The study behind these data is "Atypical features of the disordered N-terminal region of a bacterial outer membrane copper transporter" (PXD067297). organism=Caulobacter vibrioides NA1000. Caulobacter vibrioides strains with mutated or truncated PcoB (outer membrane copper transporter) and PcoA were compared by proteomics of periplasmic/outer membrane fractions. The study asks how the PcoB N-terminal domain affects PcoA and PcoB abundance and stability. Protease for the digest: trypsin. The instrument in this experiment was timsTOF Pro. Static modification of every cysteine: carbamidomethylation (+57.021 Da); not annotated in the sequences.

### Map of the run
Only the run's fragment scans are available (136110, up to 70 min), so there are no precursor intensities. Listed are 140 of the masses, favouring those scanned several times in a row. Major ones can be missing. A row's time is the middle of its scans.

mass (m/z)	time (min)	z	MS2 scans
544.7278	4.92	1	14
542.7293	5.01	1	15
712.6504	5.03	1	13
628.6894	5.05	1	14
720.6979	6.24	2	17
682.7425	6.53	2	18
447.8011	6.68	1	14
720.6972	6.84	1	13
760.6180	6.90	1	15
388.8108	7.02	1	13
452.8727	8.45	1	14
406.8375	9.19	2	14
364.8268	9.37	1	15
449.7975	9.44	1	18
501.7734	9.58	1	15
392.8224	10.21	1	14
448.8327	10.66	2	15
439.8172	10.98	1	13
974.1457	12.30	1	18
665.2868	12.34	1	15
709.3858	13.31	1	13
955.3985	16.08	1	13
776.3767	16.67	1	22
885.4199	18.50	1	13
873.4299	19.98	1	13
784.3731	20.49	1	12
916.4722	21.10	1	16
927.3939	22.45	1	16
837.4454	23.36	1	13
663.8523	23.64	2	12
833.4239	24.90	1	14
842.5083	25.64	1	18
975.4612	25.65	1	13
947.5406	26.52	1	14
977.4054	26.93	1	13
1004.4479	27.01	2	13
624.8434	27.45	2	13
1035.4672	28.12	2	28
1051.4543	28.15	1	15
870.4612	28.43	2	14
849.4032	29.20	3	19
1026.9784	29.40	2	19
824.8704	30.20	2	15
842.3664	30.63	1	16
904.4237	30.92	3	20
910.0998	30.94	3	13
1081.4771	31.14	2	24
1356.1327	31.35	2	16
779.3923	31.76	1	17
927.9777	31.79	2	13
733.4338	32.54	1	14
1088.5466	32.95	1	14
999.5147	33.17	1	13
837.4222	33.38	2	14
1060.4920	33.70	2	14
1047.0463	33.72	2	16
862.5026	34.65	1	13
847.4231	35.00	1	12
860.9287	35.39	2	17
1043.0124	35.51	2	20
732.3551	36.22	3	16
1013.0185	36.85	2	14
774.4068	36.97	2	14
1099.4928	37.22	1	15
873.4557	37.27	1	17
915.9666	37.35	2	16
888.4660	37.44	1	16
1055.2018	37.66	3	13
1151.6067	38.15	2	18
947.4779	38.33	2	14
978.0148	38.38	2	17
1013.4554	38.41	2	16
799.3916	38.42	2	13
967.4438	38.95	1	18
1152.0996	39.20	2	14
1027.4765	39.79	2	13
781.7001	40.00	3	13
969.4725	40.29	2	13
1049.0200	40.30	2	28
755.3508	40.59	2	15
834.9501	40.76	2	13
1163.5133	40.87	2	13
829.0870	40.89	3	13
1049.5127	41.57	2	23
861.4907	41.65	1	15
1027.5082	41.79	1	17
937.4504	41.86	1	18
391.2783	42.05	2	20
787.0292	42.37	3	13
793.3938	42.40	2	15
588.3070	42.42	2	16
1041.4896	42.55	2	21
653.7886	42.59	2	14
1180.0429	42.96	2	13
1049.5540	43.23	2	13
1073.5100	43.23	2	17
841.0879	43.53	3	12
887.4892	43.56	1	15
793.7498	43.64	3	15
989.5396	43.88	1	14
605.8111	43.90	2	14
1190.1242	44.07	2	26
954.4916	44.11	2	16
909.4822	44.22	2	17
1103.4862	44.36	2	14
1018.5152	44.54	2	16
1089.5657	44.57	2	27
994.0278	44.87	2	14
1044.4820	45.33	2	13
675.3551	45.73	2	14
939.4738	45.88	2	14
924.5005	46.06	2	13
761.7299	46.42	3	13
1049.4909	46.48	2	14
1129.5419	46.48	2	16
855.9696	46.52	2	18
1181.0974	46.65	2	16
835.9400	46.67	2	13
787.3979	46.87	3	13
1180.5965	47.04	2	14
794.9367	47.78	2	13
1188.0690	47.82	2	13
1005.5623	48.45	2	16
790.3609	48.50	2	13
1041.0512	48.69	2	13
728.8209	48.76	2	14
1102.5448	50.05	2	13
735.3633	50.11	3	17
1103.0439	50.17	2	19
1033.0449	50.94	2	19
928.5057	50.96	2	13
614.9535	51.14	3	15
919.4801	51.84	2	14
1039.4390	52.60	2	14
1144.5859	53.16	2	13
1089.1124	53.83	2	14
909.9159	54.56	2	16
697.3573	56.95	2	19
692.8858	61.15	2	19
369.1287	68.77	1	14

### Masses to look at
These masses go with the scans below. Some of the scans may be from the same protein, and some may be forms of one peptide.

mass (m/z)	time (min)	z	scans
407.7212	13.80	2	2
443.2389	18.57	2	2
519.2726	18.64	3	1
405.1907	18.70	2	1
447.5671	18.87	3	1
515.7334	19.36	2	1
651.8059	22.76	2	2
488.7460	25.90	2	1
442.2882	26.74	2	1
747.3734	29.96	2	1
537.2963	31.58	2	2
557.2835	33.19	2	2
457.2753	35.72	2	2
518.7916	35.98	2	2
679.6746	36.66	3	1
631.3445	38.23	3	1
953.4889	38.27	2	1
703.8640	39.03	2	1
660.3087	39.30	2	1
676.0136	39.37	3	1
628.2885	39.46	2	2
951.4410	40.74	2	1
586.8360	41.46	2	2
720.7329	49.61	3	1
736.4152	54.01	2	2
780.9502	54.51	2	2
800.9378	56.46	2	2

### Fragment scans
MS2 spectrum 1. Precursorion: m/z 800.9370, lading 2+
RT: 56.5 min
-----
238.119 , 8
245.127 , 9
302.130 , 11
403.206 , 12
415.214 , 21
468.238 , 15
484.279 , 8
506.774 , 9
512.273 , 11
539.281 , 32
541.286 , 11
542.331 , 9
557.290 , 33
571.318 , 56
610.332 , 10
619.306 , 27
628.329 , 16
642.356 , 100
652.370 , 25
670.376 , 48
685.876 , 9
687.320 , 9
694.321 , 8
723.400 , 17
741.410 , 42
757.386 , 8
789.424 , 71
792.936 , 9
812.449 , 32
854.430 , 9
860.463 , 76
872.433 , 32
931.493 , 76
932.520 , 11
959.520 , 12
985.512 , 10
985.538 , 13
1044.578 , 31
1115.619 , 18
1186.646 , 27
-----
Sequence: ETALAALAAFAPIEGR (99%)
Assignments: 571.318: y5, 642.356: y6, 789.424: y7, 860.463: y8, 931.493: y9, 1044.578: y10, 1115.619: y11, 1186.646: y12, 302.130: b3, 415.214: b4, 557.290: b6, 670.376: b7, 741.410: b8, 812.449: b9, 959.520: b10, 468.238: b5-18, 539.281: b6-18, 652.370: b7-18, 723.400: b8-18

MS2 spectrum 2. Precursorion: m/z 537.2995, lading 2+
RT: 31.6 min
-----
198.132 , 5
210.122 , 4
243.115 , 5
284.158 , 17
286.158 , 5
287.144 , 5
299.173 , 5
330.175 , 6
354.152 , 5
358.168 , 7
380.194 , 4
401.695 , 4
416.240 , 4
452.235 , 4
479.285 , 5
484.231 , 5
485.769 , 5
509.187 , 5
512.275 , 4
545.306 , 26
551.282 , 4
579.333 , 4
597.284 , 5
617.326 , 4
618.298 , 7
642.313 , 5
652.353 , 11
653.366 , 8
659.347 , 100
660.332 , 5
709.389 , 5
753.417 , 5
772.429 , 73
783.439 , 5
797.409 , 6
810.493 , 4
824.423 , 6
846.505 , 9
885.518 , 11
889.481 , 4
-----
Sequence: STLLNGLAER (90%)
Assignments: 545.306: y5, 659.347: y6, 330.175: y6(2+), 772.429: y7, 885.518: y8, 358.168: y3-17, 642.313: y6-17, 284.158: b3-18, 512.275: b5-17, 753.417: b8-17

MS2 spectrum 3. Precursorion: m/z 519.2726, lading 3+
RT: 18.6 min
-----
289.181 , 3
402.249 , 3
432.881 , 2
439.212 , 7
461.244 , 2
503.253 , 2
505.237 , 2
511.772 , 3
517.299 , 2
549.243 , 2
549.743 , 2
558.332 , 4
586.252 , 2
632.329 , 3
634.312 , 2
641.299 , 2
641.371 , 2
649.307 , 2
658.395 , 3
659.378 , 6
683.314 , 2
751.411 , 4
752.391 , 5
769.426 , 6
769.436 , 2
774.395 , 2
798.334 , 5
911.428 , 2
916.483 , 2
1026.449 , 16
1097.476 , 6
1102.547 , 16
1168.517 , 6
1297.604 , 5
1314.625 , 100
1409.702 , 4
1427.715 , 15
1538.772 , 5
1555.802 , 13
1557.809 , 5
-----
Sequence: KLPDADRQDLDAAK (99%)
Assignments: 289.181: y3, 517.299: y5, 632.329: y6, 916.483: y8, 1102.547: y10, 1314.625: y12, 1427.715: y13, 634.312: b11(2+), 1409.702: b13, 1297.604: y12-17, 649.307: y12-17(2+), 1555.802: parent, 683.314: PDADRQ internal

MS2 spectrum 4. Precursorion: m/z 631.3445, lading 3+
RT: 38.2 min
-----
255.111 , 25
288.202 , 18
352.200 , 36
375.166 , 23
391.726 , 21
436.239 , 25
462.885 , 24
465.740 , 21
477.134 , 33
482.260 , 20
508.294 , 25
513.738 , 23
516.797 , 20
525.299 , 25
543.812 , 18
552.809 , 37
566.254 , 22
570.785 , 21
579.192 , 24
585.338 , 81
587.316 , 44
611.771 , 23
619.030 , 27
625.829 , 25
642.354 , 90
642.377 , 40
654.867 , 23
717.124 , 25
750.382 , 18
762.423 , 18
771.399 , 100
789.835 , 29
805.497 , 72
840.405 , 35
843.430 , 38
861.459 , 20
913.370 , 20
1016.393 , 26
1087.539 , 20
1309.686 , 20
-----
Sequence: GLTVLHIAGTSAEGPEALR (90%)
Assignments: 288.202: y2, 585.338: y5, 642.354: y6, 771.399: y7, 1087.539: y11, 861.459: y17(2+), 805.497: b8, 625.829: b13(2+), 570.785: y12-18(2+), 516.797: b11-18(2+)

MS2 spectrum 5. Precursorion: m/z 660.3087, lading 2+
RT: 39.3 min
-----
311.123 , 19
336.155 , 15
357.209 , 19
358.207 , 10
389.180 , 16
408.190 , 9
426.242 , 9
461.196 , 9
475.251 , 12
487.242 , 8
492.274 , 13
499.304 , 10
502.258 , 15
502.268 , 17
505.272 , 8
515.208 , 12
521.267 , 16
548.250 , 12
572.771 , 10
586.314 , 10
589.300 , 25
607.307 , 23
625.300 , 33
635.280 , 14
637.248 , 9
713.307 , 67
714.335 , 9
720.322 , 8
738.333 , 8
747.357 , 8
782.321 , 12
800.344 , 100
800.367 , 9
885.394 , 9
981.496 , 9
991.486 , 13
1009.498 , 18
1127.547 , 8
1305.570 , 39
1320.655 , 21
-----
Sequence: ATIAYSPTFGYE (85%); alternatively other (15%)
Assignments: 311.123: y2, 515.208: y4, 713.307: y6, 800.344: y7, 357.209: b4, 607.307: b6, 1009.498: b10, 782.321: y7-18, 502.268: b5-18, 589.300: b6-18, 991.486: b10-18, 981.496: a10

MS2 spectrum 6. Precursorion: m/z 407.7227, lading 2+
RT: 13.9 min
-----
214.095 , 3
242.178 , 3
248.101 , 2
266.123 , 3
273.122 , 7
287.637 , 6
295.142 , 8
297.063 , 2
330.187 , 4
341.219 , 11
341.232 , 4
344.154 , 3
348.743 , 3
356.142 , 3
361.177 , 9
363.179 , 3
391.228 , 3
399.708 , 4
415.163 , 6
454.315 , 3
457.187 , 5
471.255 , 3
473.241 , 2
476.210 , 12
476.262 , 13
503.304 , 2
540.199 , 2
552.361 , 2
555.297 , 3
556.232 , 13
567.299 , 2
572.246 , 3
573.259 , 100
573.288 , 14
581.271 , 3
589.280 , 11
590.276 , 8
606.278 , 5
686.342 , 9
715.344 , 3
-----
Relative to scan 3, the neutral mass is about 741.37 Da lighter. Moved by the same mass: that scan's y10 to 361.177 (y3 here), y12 to 573.259 (y5 here), y13 to 686.342 (y6 here).
Sequence: KLPDADR (95%)
Assignments: 361.177: y3, 476.210: y4, 573.259: y5, 686.342: y6, 273.122: y2-17, 344.154: y3-17, 556.232: y5-17

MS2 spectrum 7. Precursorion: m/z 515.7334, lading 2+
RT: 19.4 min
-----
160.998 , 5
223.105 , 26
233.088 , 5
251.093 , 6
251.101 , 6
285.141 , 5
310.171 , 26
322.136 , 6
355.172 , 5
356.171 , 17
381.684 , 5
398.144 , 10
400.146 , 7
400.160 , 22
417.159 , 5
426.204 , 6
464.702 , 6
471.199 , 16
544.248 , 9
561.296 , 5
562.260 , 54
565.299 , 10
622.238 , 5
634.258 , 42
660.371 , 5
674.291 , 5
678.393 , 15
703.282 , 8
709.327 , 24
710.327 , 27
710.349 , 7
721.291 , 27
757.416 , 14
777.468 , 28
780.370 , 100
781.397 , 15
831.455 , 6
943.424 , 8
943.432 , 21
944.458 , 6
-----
Sequence: SYAFHDYK (99%)
Assignments: 310.171: y2, 562.260: y4, 709.327: y5, 355.172: y5(2+), 780.370: y6, 943.432: y7, 251.101: b2, 322.136: b3, 721.291: b6, 544.248: y4-18, 381.684: y6-18(2+), 233.088: b2-18, 703.282: b6-18, 223.105: a2, 356.171: AFH internal, 400.160: FHD internal, 471.199: AFHD internal

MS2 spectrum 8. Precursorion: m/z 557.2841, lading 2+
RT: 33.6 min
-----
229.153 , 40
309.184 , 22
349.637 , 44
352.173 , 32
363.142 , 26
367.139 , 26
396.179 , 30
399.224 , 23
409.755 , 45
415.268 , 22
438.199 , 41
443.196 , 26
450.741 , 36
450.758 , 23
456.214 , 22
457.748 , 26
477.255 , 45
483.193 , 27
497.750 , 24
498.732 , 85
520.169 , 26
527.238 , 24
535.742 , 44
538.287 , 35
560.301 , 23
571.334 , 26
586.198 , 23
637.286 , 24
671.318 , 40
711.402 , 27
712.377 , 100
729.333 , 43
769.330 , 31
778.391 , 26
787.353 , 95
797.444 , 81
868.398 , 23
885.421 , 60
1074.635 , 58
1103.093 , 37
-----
Sequence: SYNNHIGVPL (40%); alternatively other (60%)
Assignments: 229.153: y2, 729.333: b6, 885.421: b8, 769.330: b7-17, 868.398: b8-17

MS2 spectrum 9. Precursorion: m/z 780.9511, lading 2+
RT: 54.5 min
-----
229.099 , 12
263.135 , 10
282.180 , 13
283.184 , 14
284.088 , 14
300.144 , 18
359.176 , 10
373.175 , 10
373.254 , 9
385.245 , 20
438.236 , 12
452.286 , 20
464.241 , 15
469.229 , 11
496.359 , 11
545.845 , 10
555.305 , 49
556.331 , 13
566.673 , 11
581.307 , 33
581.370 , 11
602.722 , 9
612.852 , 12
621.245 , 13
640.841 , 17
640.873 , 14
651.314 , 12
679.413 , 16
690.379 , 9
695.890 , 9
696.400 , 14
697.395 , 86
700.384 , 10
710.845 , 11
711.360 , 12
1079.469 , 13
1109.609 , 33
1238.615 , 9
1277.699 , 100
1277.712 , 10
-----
Sequence: GLLPAPMALPTPLGGR (65%); alternatively other (35%)
Assignments: 697.395: y7, 1109.609: y11, 555.305: y11(2+), 1277.699: y13, 695.890: y14(2+), 452.286: b5, 229.099: PM internal, 282.180: LPA internal, 581.307: PAPMAL internal

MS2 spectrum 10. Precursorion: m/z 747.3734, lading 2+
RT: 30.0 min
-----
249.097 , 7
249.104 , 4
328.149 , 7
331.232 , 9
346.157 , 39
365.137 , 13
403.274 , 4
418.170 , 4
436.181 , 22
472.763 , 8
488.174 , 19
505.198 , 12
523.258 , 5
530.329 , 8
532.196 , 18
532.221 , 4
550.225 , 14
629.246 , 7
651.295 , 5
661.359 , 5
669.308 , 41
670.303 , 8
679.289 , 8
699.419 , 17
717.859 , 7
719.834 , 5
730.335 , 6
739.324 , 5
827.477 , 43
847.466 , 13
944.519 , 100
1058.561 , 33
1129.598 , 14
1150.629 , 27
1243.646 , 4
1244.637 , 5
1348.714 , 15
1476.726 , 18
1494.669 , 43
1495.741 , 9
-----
Sequence: SYNANPVSMQAALK (99%)
Assignments: 331.232: y3, 530.329: y5, 847.466: y8, 944.519: y9, 472.763: y9(2+), 1058.561: y10, 1129.598: y11, 1243.646: y12, 436.181: b4, 550.225: b5, 418.170: b4-18

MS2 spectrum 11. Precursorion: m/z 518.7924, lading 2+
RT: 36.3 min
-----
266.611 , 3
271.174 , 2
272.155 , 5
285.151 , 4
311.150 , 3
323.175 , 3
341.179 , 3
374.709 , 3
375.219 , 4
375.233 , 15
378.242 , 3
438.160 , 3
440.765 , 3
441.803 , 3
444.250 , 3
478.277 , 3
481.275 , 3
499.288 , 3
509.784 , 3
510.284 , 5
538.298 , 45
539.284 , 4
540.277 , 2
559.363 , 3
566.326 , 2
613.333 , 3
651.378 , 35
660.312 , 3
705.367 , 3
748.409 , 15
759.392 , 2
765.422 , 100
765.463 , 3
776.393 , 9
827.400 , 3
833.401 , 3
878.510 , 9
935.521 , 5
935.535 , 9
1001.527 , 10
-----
Sequence: TGINLYSLR (99%)
Assignments: 375.233: y3, 538.298: y4, 651.378: y5, 765.422: y6, 878.510: y7, 935.535: y8, 272.155: b3, 499.288: b5, 271.174: y2-17, 748.409: y6-17, 374.709: y6-17(2+), 481.275: b5-18, 509.784: parent-18(2+), 510.284: parent-17(2+)

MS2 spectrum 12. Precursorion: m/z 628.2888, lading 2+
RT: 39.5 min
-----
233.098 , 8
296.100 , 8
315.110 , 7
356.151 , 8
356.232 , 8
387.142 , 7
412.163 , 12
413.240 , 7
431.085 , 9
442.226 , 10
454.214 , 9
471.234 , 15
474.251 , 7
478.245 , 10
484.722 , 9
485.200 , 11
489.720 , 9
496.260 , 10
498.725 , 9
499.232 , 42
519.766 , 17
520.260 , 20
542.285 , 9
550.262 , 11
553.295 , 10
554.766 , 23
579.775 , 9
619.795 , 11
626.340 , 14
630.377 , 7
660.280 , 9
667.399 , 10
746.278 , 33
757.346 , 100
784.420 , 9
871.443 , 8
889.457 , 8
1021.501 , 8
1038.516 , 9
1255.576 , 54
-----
Sequence: CGPALPDHFLE (55%); alternatively other (45%)
Assignments: 757.346: y6, 471.234: y8(2+), 1038.516: y9, 519.766: y9(2+), 315.110: b3, 499.232: b5, 554.766: b10(2+), 1255.576: parent

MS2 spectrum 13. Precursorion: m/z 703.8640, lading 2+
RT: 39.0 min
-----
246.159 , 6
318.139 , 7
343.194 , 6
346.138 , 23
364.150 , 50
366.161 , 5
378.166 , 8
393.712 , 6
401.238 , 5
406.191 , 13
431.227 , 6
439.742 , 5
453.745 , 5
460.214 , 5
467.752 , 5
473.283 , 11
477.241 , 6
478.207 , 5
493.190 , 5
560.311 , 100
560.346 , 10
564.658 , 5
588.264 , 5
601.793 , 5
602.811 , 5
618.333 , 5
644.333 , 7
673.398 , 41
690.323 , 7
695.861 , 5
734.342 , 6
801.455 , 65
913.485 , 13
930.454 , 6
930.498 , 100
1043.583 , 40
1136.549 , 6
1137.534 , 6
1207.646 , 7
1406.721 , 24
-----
Sequence: EAYIEQISNLAR (99%)
Assignments: 246.159: y2, 473.283: y4, 560.311: y5, 673.398: y6, 801.455: y7, 401.238: y7(2+), 930.498: y8, 1043.583: y9, 364.150: b3, 477.241: b4, 734.342: b6, 913.485: y8-17, 346.138: b3-18, 588.264: b5-18, 1406.721: parent

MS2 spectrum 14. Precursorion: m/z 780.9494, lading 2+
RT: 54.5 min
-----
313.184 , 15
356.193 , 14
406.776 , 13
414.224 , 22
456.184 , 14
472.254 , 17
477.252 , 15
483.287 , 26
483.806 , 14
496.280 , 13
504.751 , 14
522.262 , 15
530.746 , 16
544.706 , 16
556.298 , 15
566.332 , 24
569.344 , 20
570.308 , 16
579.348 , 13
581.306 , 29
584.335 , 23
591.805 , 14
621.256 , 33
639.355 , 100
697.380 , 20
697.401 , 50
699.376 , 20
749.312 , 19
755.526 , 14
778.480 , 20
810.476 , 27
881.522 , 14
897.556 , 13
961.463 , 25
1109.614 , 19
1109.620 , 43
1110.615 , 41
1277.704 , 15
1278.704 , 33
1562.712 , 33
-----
Sequence: GLLPAPMALPTPLGGR (90%)
Assignments: 697.401: y7, 810.476: y8, 881.522: y9, 1109.614: y11, 1277.704: y13, 639.355: y13(2+)

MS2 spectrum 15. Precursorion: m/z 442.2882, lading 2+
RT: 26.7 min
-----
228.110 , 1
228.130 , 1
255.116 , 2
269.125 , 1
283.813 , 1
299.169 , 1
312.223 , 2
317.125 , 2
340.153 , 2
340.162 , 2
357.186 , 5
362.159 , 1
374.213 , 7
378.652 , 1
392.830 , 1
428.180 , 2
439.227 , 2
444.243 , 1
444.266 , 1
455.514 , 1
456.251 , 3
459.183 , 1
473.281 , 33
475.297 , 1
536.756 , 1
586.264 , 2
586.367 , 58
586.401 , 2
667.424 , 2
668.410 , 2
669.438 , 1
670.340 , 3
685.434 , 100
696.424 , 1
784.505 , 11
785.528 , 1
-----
Sequence: VVVLVQAR (99%)
Assignments: 374.213: y3, 473.281: y4, 586.367: y5, 685.434: y6, 784.505: y7, 357.186: y3-17, 456.251: y4-17, 668.410: y6-17, 299.169: VQA internal

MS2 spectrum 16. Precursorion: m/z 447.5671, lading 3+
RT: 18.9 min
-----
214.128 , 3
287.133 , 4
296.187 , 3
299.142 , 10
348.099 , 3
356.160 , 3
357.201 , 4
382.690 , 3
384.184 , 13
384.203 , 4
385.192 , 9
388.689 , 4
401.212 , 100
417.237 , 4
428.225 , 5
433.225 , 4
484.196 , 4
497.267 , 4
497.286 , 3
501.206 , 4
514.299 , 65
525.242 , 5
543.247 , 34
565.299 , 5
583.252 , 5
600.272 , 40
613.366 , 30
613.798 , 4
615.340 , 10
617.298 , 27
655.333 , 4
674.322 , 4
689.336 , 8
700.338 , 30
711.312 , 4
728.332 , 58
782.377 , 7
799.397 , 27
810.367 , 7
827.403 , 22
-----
Sequence: VRGDDGQVLPER (99%)
Assignments: 401.212: y3, 514.299: y4, 613.366: y5, 428.225: b4, 543.247: b5, 600.272: b6, 728.332: b7, 827.403: b8, 287.133: y2-17, 384.184: y3-17, 497.267: y4-17, 525.242: b5-18, 583.252: b6-17, 711.312: b7-17, 356.160: b7-17(2+), 810.367: b8-17, 700.338: a7, 214.128: RG internal

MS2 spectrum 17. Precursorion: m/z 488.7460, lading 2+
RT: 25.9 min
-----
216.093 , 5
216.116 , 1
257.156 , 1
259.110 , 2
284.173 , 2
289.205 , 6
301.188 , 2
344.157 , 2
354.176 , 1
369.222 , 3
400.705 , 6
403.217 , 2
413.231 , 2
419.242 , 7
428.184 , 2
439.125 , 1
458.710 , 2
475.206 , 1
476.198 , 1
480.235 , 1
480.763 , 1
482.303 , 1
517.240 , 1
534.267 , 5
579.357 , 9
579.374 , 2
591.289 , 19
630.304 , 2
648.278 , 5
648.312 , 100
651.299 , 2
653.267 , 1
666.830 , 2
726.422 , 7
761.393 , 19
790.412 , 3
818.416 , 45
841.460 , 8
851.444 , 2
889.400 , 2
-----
Sequence: SAGLGGDMIR (99%)
Assignments: 419.242: y3, 534.267: y4, 591.289: y5, 648.312: y6, 761.393: y7, 818.416: y8, 517.240: y4-17, 630.304: y6-18, 400.705: y8-18(2+), 480.235: parent-17(2+)

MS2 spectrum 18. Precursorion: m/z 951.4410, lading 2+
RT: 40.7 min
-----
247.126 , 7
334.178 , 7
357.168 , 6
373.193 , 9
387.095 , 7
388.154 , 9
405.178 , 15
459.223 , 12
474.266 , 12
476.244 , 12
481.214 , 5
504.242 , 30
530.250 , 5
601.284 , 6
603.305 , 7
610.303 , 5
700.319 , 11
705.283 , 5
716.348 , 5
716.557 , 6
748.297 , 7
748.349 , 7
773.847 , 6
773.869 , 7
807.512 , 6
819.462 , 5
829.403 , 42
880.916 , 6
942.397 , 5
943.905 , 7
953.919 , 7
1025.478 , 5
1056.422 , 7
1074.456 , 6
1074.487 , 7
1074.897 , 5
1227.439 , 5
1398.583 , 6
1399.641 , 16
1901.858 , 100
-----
Sequence: AAVDFPDEDLPEEVAER (80%); alternatively other (20%)
Assignments: 474.266: y4, 603.305: y5, 829.403: y7, 504.242: b5, 942.397: b9-18, 459.223: VDFP internal

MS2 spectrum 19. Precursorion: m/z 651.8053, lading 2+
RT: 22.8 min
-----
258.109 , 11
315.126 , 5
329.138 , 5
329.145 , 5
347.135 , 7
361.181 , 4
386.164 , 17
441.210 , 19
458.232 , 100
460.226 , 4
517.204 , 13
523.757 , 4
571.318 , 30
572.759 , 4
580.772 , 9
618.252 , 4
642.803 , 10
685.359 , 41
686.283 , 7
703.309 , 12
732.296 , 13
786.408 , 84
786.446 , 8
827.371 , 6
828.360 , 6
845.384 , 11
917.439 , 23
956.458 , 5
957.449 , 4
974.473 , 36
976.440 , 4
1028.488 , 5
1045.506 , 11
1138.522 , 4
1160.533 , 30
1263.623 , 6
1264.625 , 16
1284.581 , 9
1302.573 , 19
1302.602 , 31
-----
Sequence: AADAGMTNLPADR (99%)
Assignments: 361.181: y3, 458.232: y4, 571.318: y5, 685.359: y6, 786.408: y7, 917.439: y8, 974.473: y9, 1045.506: y10, 1160.533: y11, 580.772: y11(2+), 258.109: b3, 329.145: b4, 386.164: b5, 517.204: b6, 618.252: b7, 732.296: b8, 845.384: b9, 441.210: y4-17, 956.458: y9-18, 957.449: y9-17, 1028.488: y10-17, 827.371: b9-18, 828.360: b9-17, 642.803: parent-18(2+), 1302.602: parent, 315.126: ADAG internal, 347.135: MTN internal

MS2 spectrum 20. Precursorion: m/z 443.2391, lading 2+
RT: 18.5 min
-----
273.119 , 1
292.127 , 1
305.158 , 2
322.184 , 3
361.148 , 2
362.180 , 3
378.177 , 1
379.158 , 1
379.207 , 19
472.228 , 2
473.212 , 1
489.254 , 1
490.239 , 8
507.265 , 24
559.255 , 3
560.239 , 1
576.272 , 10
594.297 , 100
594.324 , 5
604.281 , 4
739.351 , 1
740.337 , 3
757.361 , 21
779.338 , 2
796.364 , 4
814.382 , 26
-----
Sequence: no peptide assigned

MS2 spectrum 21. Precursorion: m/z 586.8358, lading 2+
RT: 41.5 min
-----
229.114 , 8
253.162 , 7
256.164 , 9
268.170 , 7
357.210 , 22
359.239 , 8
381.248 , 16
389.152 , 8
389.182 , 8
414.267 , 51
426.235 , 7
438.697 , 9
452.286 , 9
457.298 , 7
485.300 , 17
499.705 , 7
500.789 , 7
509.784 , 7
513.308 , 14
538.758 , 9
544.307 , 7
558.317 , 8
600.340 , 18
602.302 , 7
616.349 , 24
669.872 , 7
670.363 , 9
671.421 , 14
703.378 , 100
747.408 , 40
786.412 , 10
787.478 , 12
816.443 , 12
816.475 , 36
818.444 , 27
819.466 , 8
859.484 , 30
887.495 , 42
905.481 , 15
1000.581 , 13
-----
Sequence: ATLALSMAPLGK (99%)
Assignments: 414.267: y4, 485.300: y5, 616.349: y6, 703.378: y7, 816.475: y8, 887.495: y9, 1000.581: y10, 500.789: y10(2+), 357.210: b4, 268.170: b3-18, 452.286: b5-18, 670.363: b7-18

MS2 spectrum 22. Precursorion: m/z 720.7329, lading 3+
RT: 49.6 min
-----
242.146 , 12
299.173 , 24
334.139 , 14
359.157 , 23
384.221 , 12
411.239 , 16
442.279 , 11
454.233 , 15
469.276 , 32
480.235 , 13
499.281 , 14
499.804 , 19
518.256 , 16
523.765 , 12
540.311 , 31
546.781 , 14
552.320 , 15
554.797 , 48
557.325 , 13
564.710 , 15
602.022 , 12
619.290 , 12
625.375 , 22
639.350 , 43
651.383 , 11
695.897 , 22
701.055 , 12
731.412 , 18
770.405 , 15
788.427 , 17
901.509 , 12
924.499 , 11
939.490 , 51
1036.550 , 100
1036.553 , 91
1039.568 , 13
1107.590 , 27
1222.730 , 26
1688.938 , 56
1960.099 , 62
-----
Sequence: AEASLINALGLAPGQEITHVR (99%)
Assignments: 411.239: y3, 625.375: y5, 939.490: y8, 1036.553: y9, 1107.590: y10, 639.350: y12(2+), 695.897: y13(2+), 731.412: y14(2+), 788.427: y15(2+), 1688.938: y16, 901.509: y17(2+), 1960.099: y19, 359.157: b4, 770.405: b8, 454.233: b5-18, 299.173: INA internal

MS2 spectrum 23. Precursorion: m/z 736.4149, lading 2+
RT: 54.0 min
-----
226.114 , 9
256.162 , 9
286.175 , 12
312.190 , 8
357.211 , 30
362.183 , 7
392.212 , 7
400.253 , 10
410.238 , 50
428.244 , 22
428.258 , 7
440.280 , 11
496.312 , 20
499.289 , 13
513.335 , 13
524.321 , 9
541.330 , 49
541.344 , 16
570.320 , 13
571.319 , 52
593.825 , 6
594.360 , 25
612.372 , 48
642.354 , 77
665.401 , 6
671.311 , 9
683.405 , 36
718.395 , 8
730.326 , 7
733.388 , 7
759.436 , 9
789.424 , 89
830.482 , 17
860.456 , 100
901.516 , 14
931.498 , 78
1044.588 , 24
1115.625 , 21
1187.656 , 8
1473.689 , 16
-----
Compared with scan 1, this peptide measures about 129.04 Da lighter. Shared peaks include scan 1's y5, y6, y7, y8, y9, y10 and y11. Shifted by that mass: that scan's b4 to 286.175 (b3 here), b6 to 428.244 (b5 here), b7 to 541.330 (b6 here), b8 to 612.372 (b7 here), b9 to 683.405 (b8 here).
Sequence: TALAALAAFAPIEGR (99%)
Assignments: 571.319: y5, 642.354: y6, 789.424: y7, 860.456: y8, 931.498: y9, 1044.588: y10, 1115.625: y11, 593.825: y12(2+), 286.175: b3, 357.211: b4, 428.244: b5, 541.330: b6, 612.372: b7, 683.405: b8, 830.482: b9, 901.516: b10, 410.238: b5-18, 594.360: b7-18, 665.401: b8-18, 400.253: a5, 513.335: a6

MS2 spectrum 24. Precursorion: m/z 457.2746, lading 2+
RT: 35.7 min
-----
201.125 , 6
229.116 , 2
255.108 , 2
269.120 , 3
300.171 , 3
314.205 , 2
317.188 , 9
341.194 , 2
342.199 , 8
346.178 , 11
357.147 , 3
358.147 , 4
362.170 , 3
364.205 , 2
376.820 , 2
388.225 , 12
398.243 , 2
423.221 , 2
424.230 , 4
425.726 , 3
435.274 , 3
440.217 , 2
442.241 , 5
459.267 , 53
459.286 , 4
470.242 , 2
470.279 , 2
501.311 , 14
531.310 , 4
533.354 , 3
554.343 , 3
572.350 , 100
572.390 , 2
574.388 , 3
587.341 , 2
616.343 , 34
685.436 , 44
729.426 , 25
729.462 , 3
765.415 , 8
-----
Sequence: DLIILNGR (90%)
Assignments: 346.178: y3, 459.267: y4, 572.350: y5, 685.436: y6, 229.116: b2, 342.199: b3, 442.241: y4-17, 201.125: a2, 314.205: a3

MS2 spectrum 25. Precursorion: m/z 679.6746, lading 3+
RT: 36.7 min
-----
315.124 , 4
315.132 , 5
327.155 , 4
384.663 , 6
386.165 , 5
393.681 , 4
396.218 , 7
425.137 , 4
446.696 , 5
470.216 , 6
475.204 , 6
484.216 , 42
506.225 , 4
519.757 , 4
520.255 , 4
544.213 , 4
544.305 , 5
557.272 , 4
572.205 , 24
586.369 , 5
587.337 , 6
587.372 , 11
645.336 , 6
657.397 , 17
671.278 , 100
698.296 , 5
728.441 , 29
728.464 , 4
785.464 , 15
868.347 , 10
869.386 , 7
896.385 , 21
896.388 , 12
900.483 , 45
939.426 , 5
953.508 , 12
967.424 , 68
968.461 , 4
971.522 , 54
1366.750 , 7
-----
Sequence: DGHDFVPQAVAN[Deamidated]GAAGVLAAR (99%)
Assignments: 586.369: y6, 657.397: y7, 728.441: y8, 785.464: y9, 900.483: y10, 971.522: y11, 1366.750: y15, 425.137: b4, 572.205: b5, 671.278: b6, 384.663: b7(2+), 896.388: b8, 967.424: b9, 484.216: b9(2+), 475.204: b9-18(2+), 544.213: a5, 939.426: a9

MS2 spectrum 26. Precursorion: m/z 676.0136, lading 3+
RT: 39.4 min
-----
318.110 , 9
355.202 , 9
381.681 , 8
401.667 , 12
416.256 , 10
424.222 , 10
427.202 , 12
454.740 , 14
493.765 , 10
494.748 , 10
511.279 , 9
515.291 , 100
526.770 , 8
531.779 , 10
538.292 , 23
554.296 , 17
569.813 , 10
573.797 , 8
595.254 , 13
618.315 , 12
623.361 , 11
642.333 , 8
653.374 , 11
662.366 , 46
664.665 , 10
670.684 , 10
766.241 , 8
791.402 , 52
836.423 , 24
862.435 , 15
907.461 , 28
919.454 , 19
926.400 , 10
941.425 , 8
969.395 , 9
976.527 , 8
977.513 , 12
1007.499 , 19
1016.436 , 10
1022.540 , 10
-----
Sequence: AALASHVADALSGAEFPAATR (90%)
Assignments: 515.291: y5, 662.366: y6, 791.402: y7, 862.435: y8, 919.454: y9, 836.423: b9, 907.461: b10, 554.296: b12(2+), 618.315: b14(2+), 494.748: y10-18(2+), 573.797: b13-18(2+)

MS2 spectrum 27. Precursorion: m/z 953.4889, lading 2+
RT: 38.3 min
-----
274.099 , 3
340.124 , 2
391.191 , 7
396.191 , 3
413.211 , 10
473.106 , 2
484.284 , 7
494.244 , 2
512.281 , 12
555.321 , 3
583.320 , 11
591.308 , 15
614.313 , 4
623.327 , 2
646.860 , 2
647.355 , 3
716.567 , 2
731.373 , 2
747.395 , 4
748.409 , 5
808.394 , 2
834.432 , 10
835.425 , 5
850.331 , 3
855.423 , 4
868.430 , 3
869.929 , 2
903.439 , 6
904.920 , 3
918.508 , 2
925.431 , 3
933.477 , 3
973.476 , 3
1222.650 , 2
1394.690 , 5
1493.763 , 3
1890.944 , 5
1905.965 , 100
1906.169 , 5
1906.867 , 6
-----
Sequence: AVGGQVAGDFAVSGVSIDTR (90%)
Assignments: 391.191: y3, 591.308: y5, 747.395: y7, 834.432: y8, 1394.690: y14, 1493.763: y15, 868.430: y18(2+), 413.211: b5, 512.281: b6, 583.320: b7, 973.476: b11, 396.191: b5-17, 484.284: a6, 555.321: a7, 1905.965: parent

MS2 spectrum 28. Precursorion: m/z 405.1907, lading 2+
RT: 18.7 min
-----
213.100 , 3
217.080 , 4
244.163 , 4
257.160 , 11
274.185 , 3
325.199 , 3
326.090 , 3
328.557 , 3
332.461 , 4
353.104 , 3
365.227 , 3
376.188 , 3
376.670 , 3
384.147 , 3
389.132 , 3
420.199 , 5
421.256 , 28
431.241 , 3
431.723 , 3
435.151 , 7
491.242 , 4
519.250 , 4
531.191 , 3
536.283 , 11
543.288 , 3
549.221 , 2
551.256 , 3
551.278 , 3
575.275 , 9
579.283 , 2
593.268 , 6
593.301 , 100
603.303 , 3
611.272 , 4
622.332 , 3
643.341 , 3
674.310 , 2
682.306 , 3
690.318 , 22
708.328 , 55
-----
Sequence: TDGDFVR (99%)
Assignments: 274.185: y2, 421.256: y3, 536.283: y4, 593.301: y5, 708.328: y6, 217.080: b2, 389.132: b4, 257.160: y2-17, 519.250: y4-17, 690.318: y6-18, 435.151: DGDF internal

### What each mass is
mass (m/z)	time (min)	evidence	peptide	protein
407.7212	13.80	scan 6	KLPDADR	Spx/MgsR-related protein (A0A0H3CA40)
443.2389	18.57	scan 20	unassigned	-
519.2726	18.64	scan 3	KLPDADRQDLDAAK	Spx/MgsR-related protein (A0A0H3CA40)
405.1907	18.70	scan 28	TDGDFVR	CCNA_01223
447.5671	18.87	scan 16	VRGDDGQVLPER	CCNA_01223
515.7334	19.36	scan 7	SYAFHDYK	Spx/MgsR-related protein (A0A0H3CA40)
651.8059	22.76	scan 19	AADAGMTNLPADR	Arginine N-succinyltransferase, beta chain (A0A0H3C7E0)
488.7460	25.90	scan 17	SAGLGGDMIR	CCNA_01223
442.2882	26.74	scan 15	VVVLVQAR	CCNA_01223
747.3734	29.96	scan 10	SYNANPVSMQAALK	murF
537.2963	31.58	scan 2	STLLNGLAER	mnmE
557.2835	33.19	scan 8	SYNNHIGVPL (only a guess)	murF, if the peptide is right
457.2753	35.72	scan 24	DLIILNGR	CCNA_01223
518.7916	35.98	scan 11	TGINLYSLR	CCNA_01223
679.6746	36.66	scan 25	DGHDFVPQAVAN[Deamidated]GAAGVLAAR	murF
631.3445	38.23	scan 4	GLTVLHIAGTSAEGPEALR	mnmE
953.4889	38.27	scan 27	AVGGQVAGDFAVSGVSIDTR	murF
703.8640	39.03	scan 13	EAYIEQISNLAR	CCNA_01223
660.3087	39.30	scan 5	ATIAYSPTFGYE	CCNA_01223
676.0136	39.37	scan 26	AALASHVADALSGAEFPAATR	mnmE
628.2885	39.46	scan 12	CGPALPDHFLE (uncertain)	CCNA_01223, if the peptide is right
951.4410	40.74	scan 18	AAVDFPDEDLPEEVAER (uncertain)	mnmE, if the peptide is right
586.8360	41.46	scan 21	ATLALSMAPLGK	CCNA_01223
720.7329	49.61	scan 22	AEASLINALGLAPGQEITHVR	Arginine N-succinyltransferase, beta chain (A0A0H3C7E0)
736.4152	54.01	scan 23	TALAALAAFAPIEGR	murF
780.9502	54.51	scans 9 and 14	GLLPAPMALPTPLGGR	CCNA_01223
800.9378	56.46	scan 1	ETALAALAAFAPIEGR	murF

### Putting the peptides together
- Scans 1, 10, 23, 25 and 27: 5 peptides of UDP-N-acetylmuramoyl-tripeptide--D-alanyl-D-alanine ligase (murF, A0A0H3C9K8). These scans cover residues 14-33, 49-69, 302-317 and 336-349 of its 462 residues. Scan 8 may belong here too.
- Scans 2, 4 and 26: 3 peptides of tRNA modification GTPase MnmE (mnmE, B8GW34). These scans cover residues 226-235 and 344-383 of its 446 residues. Scan 18 may belong here too.
- Scans 3, 6 and 7: 3 peptides of Spx/MgsR-related protein (CCNA_01714, A0A0H3CA40). These scans cover residues 27-34 and 65-78 of its 115 residues.
- Scans 5, 11, 13, 14, 15, 16, 17, 21, 24 and 28: 10 peptides of Putative acyl-CoA synthetase CCNA_01223 (CCNA_01223, A0A0H3C605). These scans cover residues 36-44, 84-90, 99-126, 270-281, 302-311, 341-352, 397-408, 462-469 and 505-512 of its 572 residues. Scans 9 and 12 may belong here too.
- Scans 19 and 22: 2 peptides of Arginine N-succinyltransferase, beta chain (CCNA_00617, A0A0H3C7E0). These scans cover residues 34-46 and 326-346 of its 347 residues.